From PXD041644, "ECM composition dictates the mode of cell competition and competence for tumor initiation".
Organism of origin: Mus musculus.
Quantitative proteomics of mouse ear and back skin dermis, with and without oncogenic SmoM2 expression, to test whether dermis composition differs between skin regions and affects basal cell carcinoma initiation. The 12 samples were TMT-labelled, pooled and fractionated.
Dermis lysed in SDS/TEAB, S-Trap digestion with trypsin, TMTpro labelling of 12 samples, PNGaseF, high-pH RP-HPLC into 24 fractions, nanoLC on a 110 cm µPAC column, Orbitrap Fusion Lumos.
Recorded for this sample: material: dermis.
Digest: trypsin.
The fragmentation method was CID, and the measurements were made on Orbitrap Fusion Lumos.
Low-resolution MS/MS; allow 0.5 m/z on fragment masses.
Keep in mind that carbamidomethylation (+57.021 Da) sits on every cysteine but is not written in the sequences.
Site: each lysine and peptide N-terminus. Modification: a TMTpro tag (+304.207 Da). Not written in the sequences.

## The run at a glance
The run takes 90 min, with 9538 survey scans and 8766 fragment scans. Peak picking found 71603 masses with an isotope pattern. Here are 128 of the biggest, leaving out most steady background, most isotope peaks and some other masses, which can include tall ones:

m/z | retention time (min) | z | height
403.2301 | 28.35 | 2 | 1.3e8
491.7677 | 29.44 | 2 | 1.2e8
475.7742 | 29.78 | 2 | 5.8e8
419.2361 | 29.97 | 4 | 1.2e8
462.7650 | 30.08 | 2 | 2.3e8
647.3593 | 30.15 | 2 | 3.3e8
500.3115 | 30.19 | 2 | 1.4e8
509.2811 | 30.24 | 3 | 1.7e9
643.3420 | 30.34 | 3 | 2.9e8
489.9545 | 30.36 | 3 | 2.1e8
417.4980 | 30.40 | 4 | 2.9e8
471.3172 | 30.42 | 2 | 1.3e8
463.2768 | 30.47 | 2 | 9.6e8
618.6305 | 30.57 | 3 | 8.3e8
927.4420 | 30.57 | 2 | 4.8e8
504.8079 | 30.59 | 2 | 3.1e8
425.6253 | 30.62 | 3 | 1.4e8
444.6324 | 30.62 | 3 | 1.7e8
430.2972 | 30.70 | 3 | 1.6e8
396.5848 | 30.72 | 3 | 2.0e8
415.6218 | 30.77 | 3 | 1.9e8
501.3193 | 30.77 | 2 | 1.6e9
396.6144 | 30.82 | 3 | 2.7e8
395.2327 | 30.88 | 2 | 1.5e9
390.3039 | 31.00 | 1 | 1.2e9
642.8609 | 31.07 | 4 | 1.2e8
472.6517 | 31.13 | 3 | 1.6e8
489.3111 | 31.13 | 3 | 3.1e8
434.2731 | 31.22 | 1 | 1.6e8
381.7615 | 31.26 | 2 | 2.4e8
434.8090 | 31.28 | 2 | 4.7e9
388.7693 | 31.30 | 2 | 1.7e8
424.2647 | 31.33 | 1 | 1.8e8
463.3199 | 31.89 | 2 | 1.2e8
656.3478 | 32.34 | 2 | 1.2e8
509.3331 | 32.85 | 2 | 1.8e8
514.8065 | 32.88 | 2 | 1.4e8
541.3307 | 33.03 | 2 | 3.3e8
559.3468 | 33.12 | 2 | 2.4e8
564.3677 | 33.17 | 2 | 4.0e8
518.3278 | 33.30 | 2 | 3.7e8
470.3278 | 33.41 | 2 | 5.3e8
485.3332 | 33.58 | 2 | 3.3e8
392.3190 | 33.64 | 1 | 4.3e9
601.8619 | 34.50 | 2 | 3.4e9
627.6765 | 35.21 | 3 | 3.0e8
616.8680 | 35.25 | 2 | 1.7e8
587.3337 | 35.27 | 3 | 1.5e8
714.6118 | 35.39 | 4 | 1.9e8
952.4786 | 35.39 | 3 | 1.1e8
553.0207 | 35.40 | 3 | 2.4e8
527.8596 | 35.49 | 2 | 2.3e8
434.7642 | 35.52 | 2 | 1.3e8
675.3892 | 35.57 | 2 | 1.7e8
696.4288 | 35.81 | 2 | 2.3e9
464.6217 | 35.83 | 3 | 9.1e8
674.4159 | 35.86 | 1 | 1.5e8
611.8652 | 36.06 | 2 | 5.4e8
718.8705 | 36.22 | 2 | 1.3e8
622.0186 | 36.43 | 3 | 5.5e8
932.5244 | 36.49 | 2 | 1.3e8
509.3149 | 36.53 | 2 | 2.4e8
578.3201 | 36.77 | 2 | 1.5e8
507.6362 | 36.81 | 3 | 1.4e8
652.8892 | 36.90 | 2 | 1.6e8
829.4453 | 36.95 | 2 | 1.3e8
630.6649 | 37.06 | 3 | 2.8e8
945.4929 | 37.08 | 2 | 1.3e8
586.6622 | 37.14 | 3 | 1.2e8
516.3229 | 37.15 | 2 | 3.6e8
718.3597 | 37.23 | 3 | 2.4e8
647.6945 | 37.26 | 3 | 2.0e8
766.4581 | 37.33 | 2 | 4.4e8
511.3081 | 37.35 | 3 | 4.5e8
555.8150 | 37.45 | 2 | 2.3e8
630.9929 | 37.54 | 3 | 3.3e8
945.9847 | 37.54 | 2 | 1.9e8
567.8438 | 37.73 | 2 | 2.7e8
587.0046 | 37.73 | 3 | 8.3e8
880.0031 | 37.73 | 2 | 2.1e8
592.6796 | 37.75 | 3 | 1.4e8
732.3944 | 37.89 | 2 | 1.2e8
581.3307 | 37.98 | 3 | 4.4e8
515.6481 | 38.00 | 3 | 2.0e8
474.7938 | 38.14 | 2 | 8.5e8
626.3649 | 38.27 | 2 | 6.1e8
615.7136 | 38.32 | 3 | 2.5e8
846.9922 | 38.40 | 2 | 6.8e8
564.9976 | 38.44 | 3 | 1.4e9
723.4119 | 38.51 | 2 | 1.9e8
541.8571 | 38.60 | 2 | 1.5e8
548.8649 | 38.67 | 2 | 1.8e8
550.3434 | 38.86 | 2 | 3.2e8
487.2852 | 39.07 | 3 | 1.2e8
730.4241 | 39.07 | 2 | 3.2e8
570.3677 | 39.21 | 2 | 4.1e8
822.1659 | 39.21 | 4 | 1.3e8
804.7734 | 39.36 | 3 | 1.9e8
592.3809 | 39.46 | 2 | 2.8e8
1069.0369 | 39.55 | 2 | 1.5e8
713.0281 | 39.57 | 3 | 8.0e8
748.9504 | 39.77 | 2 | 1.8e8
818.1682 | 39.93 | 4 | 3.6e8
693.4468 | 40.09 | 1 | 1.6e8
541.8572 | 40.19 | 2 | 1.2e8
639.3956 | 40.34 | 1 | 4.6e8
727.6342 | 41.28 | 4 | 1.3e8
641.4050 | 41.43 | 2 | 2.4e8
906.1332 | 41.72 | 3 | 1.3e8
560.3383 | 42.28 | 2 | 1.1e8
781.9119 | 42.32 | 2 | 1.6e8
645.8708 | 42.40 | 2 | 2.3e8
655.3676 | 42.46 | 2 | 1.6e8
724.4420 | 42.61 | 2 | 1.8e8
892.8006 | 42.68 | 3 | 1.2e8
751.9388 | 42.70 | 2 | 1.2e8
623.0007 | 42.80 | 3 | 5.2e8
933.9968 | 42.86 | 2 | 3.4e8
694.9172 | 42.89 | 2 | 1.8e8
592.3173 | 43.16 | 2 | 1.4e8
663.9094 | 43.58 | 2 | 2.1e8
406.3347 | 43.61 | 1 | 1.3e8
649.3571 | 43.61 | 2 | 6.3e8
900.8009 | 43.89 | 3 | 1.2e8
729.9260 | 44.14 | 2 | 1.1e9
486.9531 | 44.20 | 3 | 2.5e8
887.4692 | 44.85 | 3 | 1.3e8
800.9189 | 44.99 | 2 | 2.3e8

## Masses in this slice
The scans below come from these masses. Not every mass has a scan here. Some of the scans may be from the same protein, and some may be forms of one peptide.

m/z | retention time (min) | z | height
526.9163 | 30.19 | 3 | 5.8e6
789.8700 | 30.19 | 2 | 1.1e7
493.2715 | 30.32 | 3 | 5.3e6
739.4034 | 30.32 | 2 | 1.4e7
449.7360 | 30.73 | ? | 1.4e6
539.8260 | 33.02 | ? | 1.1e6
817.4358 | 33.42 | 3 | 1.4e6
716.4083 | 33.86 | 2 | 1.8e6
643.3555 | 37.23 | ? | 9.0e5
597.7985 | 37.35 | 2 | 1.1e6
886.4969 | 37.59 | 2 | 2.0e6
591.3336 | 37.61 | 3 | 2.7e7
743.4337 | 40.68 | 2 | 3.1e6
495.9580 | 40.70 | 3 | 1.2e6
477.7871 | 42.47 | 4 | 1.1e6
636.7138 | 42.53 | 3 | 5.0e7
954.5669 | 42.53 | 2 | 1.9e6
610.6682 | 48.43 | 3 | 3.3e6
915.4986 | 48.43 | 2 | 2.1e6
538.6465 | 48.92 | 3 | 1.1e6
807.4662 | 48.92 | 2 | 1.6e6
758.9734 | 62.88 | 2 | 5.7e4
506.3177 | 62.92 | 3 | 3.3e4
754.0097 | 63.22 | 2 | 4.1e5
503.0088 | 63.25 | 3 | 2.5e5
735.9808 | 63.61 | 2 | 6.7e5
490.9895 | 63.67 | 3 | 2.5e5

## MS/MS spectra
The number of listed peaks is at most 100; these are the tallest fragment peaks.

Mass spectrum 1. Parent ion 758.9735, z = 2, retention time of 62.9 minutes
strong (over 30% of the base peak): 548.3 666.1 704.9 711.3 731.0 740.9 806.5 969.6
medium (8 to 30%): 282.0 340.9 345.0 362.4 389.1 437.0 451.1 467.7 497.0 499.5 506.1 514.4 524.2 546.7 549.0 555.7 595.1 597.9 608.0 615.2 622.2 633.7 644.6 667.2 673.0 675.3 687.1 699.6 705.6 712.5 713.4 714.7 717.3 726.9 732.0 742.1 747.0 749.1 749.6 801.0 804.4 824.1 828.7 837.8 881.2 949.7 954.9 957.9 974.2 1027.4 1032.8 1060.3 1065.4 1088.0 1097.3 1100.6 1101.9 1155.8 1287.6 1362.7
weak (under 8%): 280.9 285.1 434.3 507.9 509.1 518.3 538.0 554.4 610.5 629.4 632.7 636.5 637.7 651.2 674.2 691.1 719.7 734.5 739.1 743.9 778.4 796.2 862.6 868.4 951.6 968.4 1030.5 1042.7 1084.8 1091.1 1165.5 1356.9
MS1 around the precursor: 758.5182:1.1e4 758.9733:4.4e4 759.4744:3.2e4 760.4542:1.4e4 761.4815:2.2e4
Suggested sequence: GLFALYPK, probability 0.98
Identified fragments: 451.1 -> y1, 548.3 -> y2, 711.3 -> y3, 1042.7 -> y6, 1155.8 -> y7, 362.4 -> b1, 622.2 -> b3, 806.5 -> b5, 969.6 -> b6, 434.3 -> y1-NH3, 951.6 -> b6-H2O, 778.4 -> a5, 712.5 -> y3 M+1

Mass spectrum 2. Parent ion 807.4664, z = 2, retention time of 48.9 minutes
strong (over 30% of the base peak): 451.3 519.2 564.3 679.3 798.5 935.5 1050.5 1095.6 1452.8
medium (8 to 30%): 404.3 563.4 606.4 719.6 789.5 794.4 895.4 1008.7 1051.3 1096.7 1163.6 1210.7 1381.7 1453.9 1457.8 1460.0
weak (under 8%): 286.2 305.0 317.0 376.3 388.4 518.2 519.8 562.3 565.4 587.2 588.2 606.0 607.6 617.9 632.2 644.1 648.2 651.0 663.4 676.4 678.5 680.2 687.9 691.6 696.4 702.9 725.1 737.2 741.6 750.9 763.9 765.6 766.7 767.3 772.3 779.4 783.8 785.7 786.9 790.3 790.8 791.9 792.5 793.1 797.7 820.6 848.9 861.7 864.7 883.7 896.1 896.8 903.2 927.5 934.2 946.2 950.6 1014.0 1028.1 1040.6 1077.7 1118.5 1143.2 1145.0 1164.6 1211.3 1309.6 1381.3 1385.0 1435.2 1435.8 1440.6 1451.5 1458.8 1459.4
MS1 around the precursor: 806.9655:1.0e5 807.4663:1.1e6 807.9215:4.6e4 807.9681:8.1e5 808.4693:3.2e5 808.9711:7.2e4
Suggested sequence: VDSLTDDIK, probability 0.99
Identified fragments: 451.3 -> y1, 564.3 -> y2, 679.3 -> y3, 794.4 -> y4, 895.4 -> y5, 1008.7 -> y6, 1095.6 -> y7, 1210.7 -> y8, 404.3 -> b1, 519.2 -> b2, 606.4 -> b3, 719.6 -> b4, 935.5 -> b6, 1050.5 -> b7, 1163.6 -> b8, 1077.7 -> y7-H2O, 588.2 -> b3-H2O, 376.3 -> a1, 798.5 -> p-H2O²⁺, 565.4 -> y2 M+1, 680.2 -> y3 M+1, 1051.3 -> b7 M+1, 1096.7 -> y7 M+1, 1164.6 -> b8 M+1

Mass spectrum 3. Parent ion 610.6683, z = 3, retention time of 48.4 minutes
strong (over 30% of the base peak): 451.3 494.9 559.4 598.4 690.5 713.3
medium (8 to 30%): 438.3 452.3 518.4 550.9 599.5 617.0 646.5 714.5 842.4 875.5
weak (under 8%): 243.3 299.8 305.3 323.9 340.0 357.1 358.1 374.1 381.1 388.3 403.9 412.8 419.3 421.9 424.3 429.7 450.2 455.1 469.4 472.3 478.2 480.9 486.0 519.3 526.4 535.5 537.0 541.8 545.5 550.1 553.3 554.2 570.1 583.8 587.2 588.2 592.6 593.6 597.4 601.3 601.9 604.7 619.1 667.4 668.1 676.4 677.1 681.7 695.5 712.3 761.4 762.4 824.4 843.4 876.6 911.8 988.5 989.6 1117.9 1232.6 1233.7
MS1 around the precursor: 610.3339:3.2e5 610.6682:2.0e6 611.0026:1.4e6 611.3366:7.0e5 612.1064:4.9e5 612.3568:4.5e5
Suggested sequence: NVQDNLEDFK, probability 0.99
Identified fragments: 451.3 -> y1, 598.4 -> y2, 299.8 -> y2²⁺, 713.3 -> y3, 842.4 -> y4, 421.9 -> y4²⁺, 478.2 -> y5²⁺, 535.5 -> y6²⁺, 419.3 -> b1, 518.4 -> b2, 646.5 -> b3, 761.4 -> b4, 875.5 -> b5, 438.3 -> b5²⁺, 988.5 -> b6, 494.9 -> b6²⁺, 559.4 -> b7²⁺, 1232.6 -> b8, 617.0 -> b8²⁺, 690.5 -> b9²⁺, 824.4 -> y4-H2O, 452.3 -> y1 M+1, 519.3 -> b2 M+1, 599.5 -> y2 M+1, 762.4 -> b4 M+1, 843.4 -> y4 M+1, 876.6 -> b5 M+1, 989.6 -> b6 M+1, 1233.7 -> b8 M+1

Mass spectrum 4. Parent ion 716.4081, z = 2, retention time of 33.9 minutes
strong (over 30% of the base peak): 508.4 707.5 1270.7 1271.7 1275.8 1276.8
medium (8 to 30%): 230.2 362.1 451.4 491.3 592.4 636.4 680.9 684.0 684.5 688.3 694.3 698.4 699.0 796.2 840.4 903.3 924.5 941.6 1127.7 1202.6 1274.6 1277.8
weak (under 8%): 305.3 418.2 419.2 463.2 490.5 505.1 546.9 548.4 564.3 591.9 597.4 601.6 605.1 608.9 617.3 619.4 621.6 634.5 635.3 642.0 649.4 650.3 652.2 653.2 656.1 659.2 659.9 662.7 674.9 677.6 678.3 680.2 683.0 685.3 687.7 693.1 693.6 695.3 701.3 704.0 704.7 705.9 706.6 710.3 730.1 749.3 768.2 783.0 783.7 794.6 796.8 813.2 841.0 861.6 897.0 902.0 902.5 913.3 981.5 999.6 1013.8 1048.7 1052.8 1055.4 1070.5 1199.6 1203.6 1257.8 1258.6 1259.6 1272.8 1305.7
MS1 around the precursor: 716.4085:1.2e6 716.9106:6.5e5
Suggested sequence: GETGFQGK, probability 0.99
Identified fragments: 451.4 -> y1, 508.4 -> y2, 636.4 -> y3, 941.6 -> y6, 362.1 -> b1, 491.3 -> b2, 592.4 -> b3, 649.4 -> b4, 924.5 -> b6, 981.5 -> b7, 619.4 -> y3-NH3, 463.2 -> a2, 564.3 -> a3, 707.5 -> p-H2O²⁺, 650.3 -> b4 M+1

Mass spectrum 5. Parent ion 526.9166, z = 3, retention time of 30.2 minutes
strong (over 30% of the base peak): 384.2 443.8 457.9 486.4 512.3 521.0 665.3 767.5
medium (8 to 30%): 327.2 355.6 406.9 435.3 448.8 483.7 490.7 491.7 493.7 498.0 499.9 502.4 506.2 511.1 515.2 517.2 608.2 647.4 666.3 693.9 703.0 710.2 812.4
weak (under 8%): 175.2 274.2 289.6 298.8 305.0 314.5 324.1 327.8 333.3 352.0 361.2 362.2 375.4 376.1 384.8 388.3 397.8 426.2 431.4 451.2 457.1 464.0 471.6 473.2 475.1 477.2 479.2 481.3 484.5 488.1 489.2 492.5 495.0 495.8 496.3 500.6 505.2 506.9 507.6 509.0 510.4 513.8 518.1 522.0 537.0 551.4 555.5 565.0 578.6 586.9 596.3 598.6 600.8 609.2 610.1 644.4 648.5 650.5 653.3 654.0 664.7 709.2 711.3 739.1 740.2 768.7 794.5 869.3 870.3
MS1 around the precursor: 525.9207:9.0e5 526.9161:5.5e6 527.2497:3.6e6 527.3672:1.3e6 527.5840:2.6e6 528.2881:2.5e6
Suggested sequence: GSM[+15.9949]GGGFGSCSVR, probability 0.99
Identified fragments: 274.2 -> y2, 361.2 -> y3, 608.2 -> y5, 665.3 -> y6, 812.4 -> y7, 406.9 -> y7²⁺, 869.3 -> y8, 435.3 -> y8²⁺, 596.3 -> b3, 710.2 -> b5, 767.5 -> b6, 384.2 -> b6²⁺, 457.9 -> b7²⁺, 486.4 -> b8²⁺, 703.0 -> b12²⁺, 448.8 -> b7-H2O²⁺, 693.9 -> b12-H2O²⁺, 666.3 -> y6 M+1, 711.3 -> b5 M+1, 870.3 -> y8 M+1

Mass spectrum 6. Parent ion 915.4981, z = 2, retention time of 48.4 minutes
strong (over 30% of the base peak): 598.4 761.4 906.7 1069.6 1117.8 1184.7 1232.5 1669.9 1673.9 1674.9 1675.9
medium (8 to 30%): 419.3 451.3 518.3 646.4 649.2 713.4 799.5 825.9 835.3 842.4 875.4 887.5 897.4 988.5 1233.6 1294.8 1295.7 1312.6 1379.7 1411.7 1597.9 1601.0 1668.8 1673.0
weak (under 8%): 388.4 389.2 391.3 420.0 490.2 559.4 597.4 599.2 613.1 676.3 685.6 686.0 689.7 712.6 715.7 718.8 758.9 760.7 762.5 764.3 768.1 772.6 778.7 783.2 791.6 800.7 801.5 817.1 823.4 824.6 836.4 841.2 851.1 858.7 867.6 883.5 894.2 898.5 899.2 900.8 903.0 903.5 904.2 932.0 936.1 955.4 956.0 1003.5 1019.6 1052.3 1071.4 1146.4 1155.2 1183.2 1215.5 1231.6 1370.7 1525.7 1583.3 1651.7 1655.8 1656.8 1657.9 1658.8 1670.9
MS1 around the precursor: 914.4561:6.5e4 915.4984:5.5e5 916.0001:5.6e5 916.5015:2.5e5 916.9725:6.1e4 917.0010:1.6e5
The same neutral mass as scan 3, at another charge and at about the same time. The peaks in common include that scan's b4, b5, b6, b8, y1, y2, y3 and y4.
Suggested sequence: NVQDNLEDFK, probability 0.99
Identified fragments: 451.3 -> y1, 598.4 -> y2, 713.4 -> y3, 842.4 -> y4, 1069.6 -> y6, 1184.7 -> y7, 1312.6 -> y8, 1411.7 -> y9, 419.3 -> b1, 518.3 -> b2, 646.4 -> b3, 761.4 -> b4, 875.4 -> b5, 988.5 -> b6, 1232.5 -> b8, 1379.7 -> b9, 1215.5 -> b8-NH3, 391.3 -> a1, 490.2 -> a2, 906.7 -> p-H2O²⁺, 762.5 -> b4 M+1, 1233.6 -> b8 M+1

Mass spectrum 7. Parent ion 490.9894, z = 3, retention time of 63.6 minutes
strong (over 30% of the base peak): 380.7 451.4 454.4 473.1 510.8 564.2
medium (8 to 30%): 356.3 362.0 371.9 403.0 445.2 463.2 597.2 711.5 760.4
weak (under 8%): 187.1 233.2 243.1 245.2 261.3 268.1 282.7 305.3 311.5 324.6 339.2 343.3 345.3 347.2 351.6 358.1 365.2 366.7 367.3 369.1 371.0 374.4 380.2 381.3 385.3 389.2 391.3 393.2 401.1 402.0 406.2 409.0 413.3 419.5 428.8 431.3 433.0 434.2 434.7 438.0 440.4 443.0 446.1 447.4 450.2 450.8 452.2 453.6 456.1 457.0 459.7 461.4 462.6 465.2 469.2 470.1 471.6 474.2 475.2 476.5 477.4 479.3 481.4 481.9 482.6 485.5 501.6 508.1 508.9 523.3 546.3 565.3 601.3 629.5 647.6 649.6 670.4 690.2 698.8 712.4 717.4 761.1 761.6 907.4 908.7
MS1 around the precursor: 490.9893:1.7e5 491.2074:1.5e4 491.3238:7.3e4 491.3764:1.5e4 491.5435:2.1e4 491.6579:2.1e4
Suggested sequence: LQTIFLK, probability 0.90
Identified fragments: 451.4 -> y1, 564.2 -> y2, 711.5 -> y3, 356.3 -> y3²⁺, 463.2 -> y5²⁺, 760.4 -> b4, 380.7 -> b4²⁺, 454.4 -> b5²⁺, 510.8 -> b6²⁺, 371.9 -> b4-H2O²⁺, 445.2 -> b5-H2O²⁺, 452.2 -> y1 M+1, 565.3 -> y2 M+1, 712.4 -> y3 M+1

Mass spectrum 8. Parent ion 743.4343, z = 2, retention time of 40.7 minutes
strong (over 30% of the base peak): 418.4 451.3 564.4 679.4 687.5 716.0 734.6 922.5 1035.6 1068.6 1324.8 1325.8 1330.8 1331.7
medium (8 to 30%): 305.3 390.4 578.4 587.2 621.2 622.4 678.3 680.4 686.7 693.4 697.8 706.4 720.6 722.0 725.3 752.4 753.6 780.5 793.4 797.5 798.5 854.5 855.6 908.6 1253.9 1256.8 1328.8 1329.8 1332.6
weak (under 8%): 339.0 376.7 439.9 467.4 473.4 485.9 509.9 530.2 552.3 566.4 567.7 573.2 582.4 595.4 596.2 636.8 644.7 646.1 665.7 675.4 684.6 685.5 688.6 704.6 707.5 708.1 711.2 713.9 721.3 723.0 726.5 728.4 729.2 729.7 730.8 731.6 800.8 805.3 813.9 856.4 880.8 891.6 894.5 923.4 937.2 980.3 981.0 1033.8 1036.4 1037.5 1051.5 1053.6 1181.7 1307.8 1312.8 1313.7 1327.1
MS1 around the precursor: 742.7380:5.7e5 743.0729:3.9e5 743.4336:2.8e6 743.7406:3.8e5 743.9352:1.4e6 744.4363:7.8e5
Suggested sequence: ICQSELK, probability 0.98
Identified fragments: 451.3 -> y1, 564.4 -> y2, 693.4 -> y3, 780.5 -> y4, 908.6 -> y5, 1068.6 -> y6, 418.4 -> b1, 578.4 -> b2, 706.4 -> b3, 793.4 -> b4, 922.5 -> b5, 1035.6 -> b6, 675.4 -> y3-H2O, 891.6 -> y5-NH3, 1051.5 -> y6-NH3, 390.4 -> a1, 734.6 -> p-H2O²⁺, 707.5 -> b3 M+1, 923.4 -> b5 M+1

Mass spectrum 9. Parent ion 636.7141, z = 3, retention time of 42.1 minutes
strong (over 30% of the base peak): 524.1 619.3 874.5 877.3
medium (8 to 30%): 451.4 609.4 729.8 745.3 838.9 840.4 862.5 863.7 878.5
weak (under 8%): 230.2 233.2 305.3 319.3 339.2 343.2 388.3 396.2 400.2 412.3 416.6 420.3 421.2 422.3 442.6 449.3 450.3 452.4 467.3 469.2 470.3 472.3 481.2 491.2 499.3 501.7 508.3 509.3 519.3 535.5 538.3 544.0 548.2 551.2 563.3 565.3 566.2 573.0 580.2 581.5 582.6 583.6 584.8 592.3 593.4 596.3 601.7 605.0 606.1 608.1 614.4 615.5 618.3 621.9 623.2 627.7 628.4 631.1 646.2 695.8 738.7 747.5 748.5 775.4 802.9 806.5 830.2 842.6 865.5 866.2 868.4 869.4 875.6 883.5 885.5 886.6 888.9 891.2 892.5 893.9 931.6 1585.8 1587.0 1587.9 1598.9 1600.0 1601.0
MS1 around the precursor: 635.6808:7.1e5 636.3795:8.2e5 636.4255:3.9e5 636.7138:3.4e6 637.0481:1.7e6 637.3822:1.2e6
Suggested sequence: DVVEDYKK, probability 0.99
Identified fragments: 451.4 -> y1, 442.6 -> y2²⁺, 524.1 -> y3²⁺, 581.5 -> y4²⁺, 646.2 -> y5²⁺, 695.8 -> y6²⁺, 745.3 -> y7²⁺, 420.3 -> b1, 519.3 -> b2, 618.3 -> b3, 747.5 -> b4, 862.5 -> b5, 729.8 -> b7²⁺, 631.1 -> p-H2O³⁺, 421.2 -> b1 M+1, 452.4 -> y1 M+1, 748.5 -> b4 M+1

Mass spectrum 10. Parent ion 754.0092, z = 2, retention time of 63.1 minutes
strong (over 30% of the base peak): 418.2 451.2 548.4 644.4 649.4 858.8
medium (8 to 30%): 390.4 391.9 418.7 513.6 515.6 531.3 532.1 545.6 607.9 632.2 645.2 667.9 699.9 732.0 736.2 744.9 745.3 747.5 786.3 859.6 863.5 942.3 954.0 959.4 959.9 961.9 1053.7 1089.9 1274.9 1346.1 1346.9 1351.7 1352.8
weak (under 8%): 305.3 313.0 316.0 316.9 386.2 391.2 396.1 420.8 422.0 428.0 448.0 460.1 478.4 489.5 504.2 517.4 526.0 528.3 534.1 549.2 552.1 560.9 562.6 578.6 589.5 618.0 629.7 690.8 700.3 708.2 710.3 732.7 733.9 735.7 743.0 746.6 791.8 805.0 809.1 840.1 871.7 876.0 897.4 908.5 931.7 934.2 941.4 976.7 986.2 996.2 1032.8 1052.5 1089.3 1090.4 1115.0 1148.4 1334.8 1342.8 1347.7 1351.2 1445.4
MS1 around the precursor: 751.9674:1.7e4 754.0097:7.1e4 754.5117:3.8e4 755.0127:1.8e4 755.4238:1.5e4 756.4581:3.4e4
Suggested sequence: LLLITTPK, probability 0.95
Identified fragments: 451.2 -> y1, 548.4 -> y2, 649.4 -> y3, 863.5 -> y5, 976.7 -> y6, 1089.9 -> y7, 545.6 -> y7²⁺, 418.2 -> b1, 531.3 -> b2, 644.4 -> b3, 858.8 -> b5, 632.2 -> y3-NH3, 390.4 -> a1, 959.4 -> b6 or y6-NH3, 744.9 -> p-H2O²⁺, 645.2 -> b3 M+1

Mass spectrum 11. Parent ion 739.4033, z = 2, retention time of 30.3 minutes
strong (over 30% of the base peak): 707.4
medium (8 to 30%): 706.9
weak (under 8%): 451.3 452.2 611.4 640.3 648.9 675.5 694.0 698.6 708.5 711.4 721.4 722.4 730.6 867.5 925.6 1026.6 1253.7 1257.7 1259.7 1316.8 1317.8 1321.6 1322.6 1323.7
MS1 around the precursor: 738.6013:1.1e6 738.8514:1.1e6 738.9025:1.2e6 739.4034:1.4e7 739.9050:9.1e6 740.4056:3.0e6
Suggested sequence: M[+15.9949]TSVQCK, probability 0.90
Identified fragments: 451.3 -> y1, 611.4 -> y2, 1026.6 -> y6, 640.3 -> b3, 867.5 -> b5, 730.6 -> p-H2O²⁺

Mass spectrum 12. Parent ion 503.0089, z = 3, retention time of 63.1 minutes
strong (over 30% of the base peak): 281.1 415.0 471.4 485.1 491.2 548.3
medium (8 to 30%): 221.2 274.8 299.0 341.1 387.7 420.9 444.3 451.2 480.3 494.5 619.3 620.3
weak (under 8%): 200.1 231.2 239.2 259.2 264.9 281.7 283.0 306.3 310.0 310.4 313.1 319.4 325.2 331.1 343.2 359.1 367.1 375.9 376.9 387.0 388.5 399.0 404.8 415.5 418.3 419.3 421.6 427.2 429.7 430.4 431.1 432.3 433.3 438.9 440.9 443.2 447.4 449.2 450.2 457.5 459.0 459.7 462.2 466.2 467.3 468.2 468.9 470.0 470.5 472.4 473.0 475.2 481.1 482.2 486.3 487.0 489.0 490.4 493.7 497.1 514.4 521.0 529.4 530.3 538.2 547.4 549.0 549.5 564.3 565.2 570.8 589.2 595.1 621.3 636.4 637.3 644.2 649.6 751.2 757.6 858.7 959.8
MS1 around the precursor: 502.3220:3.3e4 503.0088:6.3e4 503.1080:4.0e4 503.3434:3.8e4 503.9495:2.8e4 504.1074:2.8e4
Same neutral mass as scan 10, in a different charge state and at about the same time. Recurring here: that scan's b1, y1 and y2.
Suggested sequence: LLLITTPK, probability 0.90
Identified fragments: 451.2 -> y1, 548.3 -> y2, 274.8 -> y2²⁺, 375.9 -> y4²⁺, 432.3 -> y5²⁺, 489.0 -> y6²⁺, 418.3 -> b1, 757.6 -> b4, 420.9 -> b5-H2O²⁺, 471.4 -> b6-H2O²⁺

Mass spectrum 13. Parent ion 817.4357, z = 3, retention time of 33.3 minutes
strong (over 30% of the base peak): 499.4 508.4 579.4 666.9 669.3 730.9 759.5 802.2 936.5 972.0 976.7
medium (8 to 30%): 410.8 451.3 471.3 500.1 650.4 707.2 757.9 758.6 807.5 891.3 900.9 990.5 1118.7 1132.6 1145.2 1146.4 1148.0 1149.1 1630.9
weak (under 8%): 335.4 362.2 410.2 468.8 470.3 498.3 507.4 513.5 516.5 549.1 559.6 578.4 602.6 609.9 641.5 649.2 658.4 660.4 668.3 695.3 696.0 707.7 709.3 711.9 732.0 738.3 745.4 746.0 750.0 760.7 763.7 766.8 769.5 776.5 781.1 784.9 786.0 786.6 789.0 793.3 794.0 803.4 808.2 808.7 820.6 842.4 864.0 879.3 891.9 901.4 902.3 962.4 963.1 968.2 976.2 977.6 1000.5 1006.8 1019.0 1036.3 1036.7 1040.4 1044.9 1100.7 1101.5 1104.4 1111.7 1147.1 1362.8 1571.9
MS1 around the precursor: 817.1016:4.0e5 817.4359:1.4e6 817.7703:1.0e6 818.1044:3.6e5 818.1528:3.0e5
Suggested sequence: GHP[+15.9949]GPP[+15.9949]GPP[+15.9949]GEQGLP[+15.9949]GAAGK, probability 0.70
Identified fragments: 451.3 -> y1, 508.4 -> y2, 579.4 -> y3, 650.4 -> y4, 707.2 -> y5, 820.6 -> y6, 410.8 -> y6²⁺, 990.5 -> y8, 1118.7 -> y9, 709.3 -> y12²⁺, 757.9 -> y13²⁺, 1571.9 -> y14, 786.6 -> y14²⁺, 891.3 -> y16²⁺, 976.7 -> y18²⁺, 362.2 -> b1, 499.4 -> b2, 669.3 -> b4, 666.9 -> b11²⁺, 730.9 -> b12²⁺, 759.5 -> b13²⁺, 1630.9 -> b14, 900.9 -> b16²⁺, 972.0 -> b18²⁺, 1000.5 -> b19²⁺, 471.3 -> a2, 936.5 -> b7 or b17²⁺

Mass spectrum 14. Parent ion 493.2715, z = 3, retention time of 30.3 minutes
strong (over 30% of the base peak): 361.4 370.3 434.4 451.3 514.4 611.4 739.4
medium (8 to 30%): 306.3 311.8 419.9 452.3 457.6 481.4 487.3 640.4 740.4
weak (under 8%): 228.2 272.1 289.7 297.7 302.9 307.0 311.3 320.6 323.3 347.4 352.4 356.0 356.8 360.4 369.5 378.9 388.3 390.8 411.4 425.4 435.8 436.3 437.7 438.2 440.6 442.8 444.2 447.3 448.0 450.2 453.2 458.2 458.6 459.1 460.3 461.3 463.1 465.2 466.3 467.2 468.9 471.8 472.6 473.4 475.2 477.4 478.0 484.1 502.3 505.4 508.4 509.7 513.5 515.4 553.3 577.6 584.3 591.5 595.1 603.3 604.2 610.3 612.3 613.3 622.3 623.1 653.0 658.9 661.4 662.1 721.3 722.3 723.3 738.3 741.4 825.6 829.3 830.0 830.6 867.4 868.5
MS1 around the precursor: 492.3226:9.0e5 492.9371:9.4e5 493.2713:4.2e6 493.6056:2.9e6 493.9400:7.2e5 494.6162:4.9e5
The same neutral mass as scan 11, at another charge and at about the same time. Shared peaks include that scan's b3, b5, y1 and y2.
Suggested sequence: M[+15.9949]TSVQCK, probability 0.99
Identified fragments: 451.3 -> y1, 611.4 -> y2, 306.3 -> y2²⁺, 419.9 -> y4²⁺, 553.3 -> b2, 640.4 -> b3, 370.3 -> b4²⁺, 867.4 -> b5, 434.4 -> b5²⁺, 514.4 -> b6²⁺, 722.3 -> y3-NH3, 622.3 -> b3-H2O, 361.4 -> b4-H2O²⁺, 739.4 -> y3 or b4, 487.3 -> p-H2O³⁺, 723.3 -> y3-NH3 M+1, 868.5 -> b5 M+1

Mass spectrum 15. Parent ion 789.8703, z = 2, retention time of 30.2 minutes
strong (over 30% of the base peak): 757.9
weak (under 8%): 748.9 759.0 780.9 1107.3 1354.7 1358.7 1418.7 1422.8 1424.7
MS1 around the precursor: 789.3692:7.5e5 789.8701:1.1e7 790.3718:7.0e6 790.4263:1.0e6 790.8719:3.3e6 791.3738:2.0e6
Suggested sequence: GSM[+15.9949]GGGFGSCSVR, probability 0.60
Identified fragments: nothing assigned

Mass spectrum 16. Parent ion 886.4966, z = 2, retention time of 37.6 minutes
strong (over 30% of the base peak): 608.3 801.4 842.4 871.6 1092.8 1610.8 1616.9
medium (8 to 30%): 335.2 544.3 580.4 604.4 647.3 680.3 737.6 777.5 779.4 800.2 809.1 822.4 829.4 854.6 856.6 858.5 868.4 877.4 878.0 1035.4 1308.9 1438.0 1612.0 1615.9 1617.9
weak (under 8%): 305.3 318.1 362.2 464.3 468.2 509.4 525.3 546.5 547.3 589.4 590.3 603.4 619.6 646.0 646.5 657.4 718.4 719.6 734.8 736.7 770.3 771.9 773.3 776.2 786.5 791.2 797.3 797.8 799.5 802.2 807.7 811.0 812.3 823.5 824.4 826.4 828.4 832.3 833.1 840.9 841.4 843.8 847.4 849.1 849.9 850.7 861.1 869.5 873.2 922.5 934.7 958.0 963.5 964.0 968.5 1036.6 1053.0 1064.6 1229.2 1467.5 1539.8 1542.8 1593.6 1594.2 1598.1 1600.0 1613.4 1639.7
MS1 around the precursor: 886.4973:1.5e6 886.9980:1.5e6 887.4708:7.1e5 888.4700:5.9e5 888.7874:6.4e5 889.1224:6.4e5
Suggested sequence: KLLESEECR, probability 0.99
Identified fragments: 335.2 -> y2, 464.3 -> y3, 680.3 -> y5, 922.5 -> y7, 1035.4 -> y8, 737.6 -> b1, 850.7 -> b2, 1092.8 -> b4, 1308.9 -> b6, 1438.0 -> b7, 318.1 -> y2-NH3, 877.4 -> p-H2O²⁺, 1036.6 -> y8 M+1

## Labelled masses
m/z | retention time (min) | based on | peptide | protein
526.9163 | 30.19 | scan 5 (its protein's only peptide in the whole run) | GSM[+15.9949]GGGFGSCSVR | Krt24 (or a close relative) (rests on one peptide)
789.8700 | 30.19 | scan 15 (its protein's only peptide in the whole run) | GSM[+15.9949]GGGFGSCSVR (uncertain) | Krt24 (or a close relative), if the peptide is right (rests on one peptide)
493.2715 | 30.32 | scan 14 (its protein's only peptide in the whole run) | M[+15.9949]TSVQCK | Rnase4 (rests on one peptide)
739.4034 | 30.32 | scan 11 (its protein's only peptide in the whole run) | M[+15.9949]TSVQCK | Rnase4 (rests on one peptide)
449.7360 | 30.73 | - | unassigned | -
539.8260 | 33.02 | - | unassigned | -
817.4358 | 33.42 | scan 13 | GHP[+15.9949]GPP[+15.9949]GPP[+15.9949]GEQGLP[+15.9949]GAAGK (uncertain) | Col5a1 (or a close relative), if the peptide is right
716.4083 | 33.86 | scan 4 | GETGFQGK | Col5a1 (or a close relative)
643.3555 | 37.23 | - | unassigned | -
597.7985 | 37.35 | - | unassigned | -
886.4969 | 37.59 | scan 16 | KLLESEECR | Krt71 (or a close relative)
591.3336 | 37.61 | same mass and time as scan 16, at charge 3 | KLLESEECR | Krt71 (or a close relative)
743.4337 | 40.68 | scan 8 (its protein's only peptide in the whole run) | ICQSELK | S100a3 (rests on one peptide)
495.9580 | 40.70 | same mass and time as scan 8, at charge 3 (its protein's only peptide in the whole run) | ICQSELK | S100a3 (rests on one peptide)
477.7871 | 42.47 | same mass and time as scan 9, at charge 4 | DVVEDYKK | Krt71 (or a close relative)
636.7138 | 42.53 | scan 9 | DVVEDYKK | Krt71 (or a close relative)
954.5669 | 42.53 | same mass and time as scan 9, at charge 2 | DVVEDYKK | Krt71 (or a close relative)
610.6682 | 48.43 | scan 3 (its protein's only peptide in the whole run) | NVQDNLEDFK | Krt79 (or a close relative) (rests on one peptide)
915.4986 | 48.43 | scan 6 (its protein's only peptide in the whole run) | NVQDNLEDFK | Krt79 (or a close relative) (rests on one peptide)
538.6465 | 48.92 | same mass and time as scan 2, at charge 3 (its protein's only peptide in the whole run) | VDSLTDDIK | Krt72 (or a close relative) (rests on one peptide)
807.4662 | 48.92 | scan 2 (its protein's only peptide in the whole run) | VDSLTDDIK | Krt72 (or a close relative) (rests on one peptide)
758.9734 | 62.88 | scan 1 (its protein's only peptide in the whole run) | GLFALYPK | Taok2 (rests on one peptide)
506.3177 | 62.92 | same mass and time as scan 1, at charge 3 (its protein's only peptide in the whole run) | GLFALYPK | Taok2 (rests on one peptide)
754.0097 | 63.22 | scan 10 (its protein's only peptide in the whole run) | LLLITTPK | Ccdc80 (rests on one peptide)
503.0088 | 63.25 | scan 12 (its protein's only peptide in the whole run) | LLLITTPK | Ccdc80 (rests on one peptide)
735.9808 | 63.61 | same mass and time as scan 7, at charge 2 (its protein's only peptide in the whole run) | LQTIFLK | Dysf (rests on one peptide)
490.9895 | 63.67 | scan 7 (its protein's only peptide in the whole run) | LQTIFLK | Dysf (rests on one peptide)

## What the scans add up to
- Scans 9 and 16: 2 peptides of Keratin, type II cytoskeletal 71 (Krt71, Q9R0H5). These scans cover residues 212-219 and 435-443 of its 524 residues. 1 of the peptides could also come from a close relative.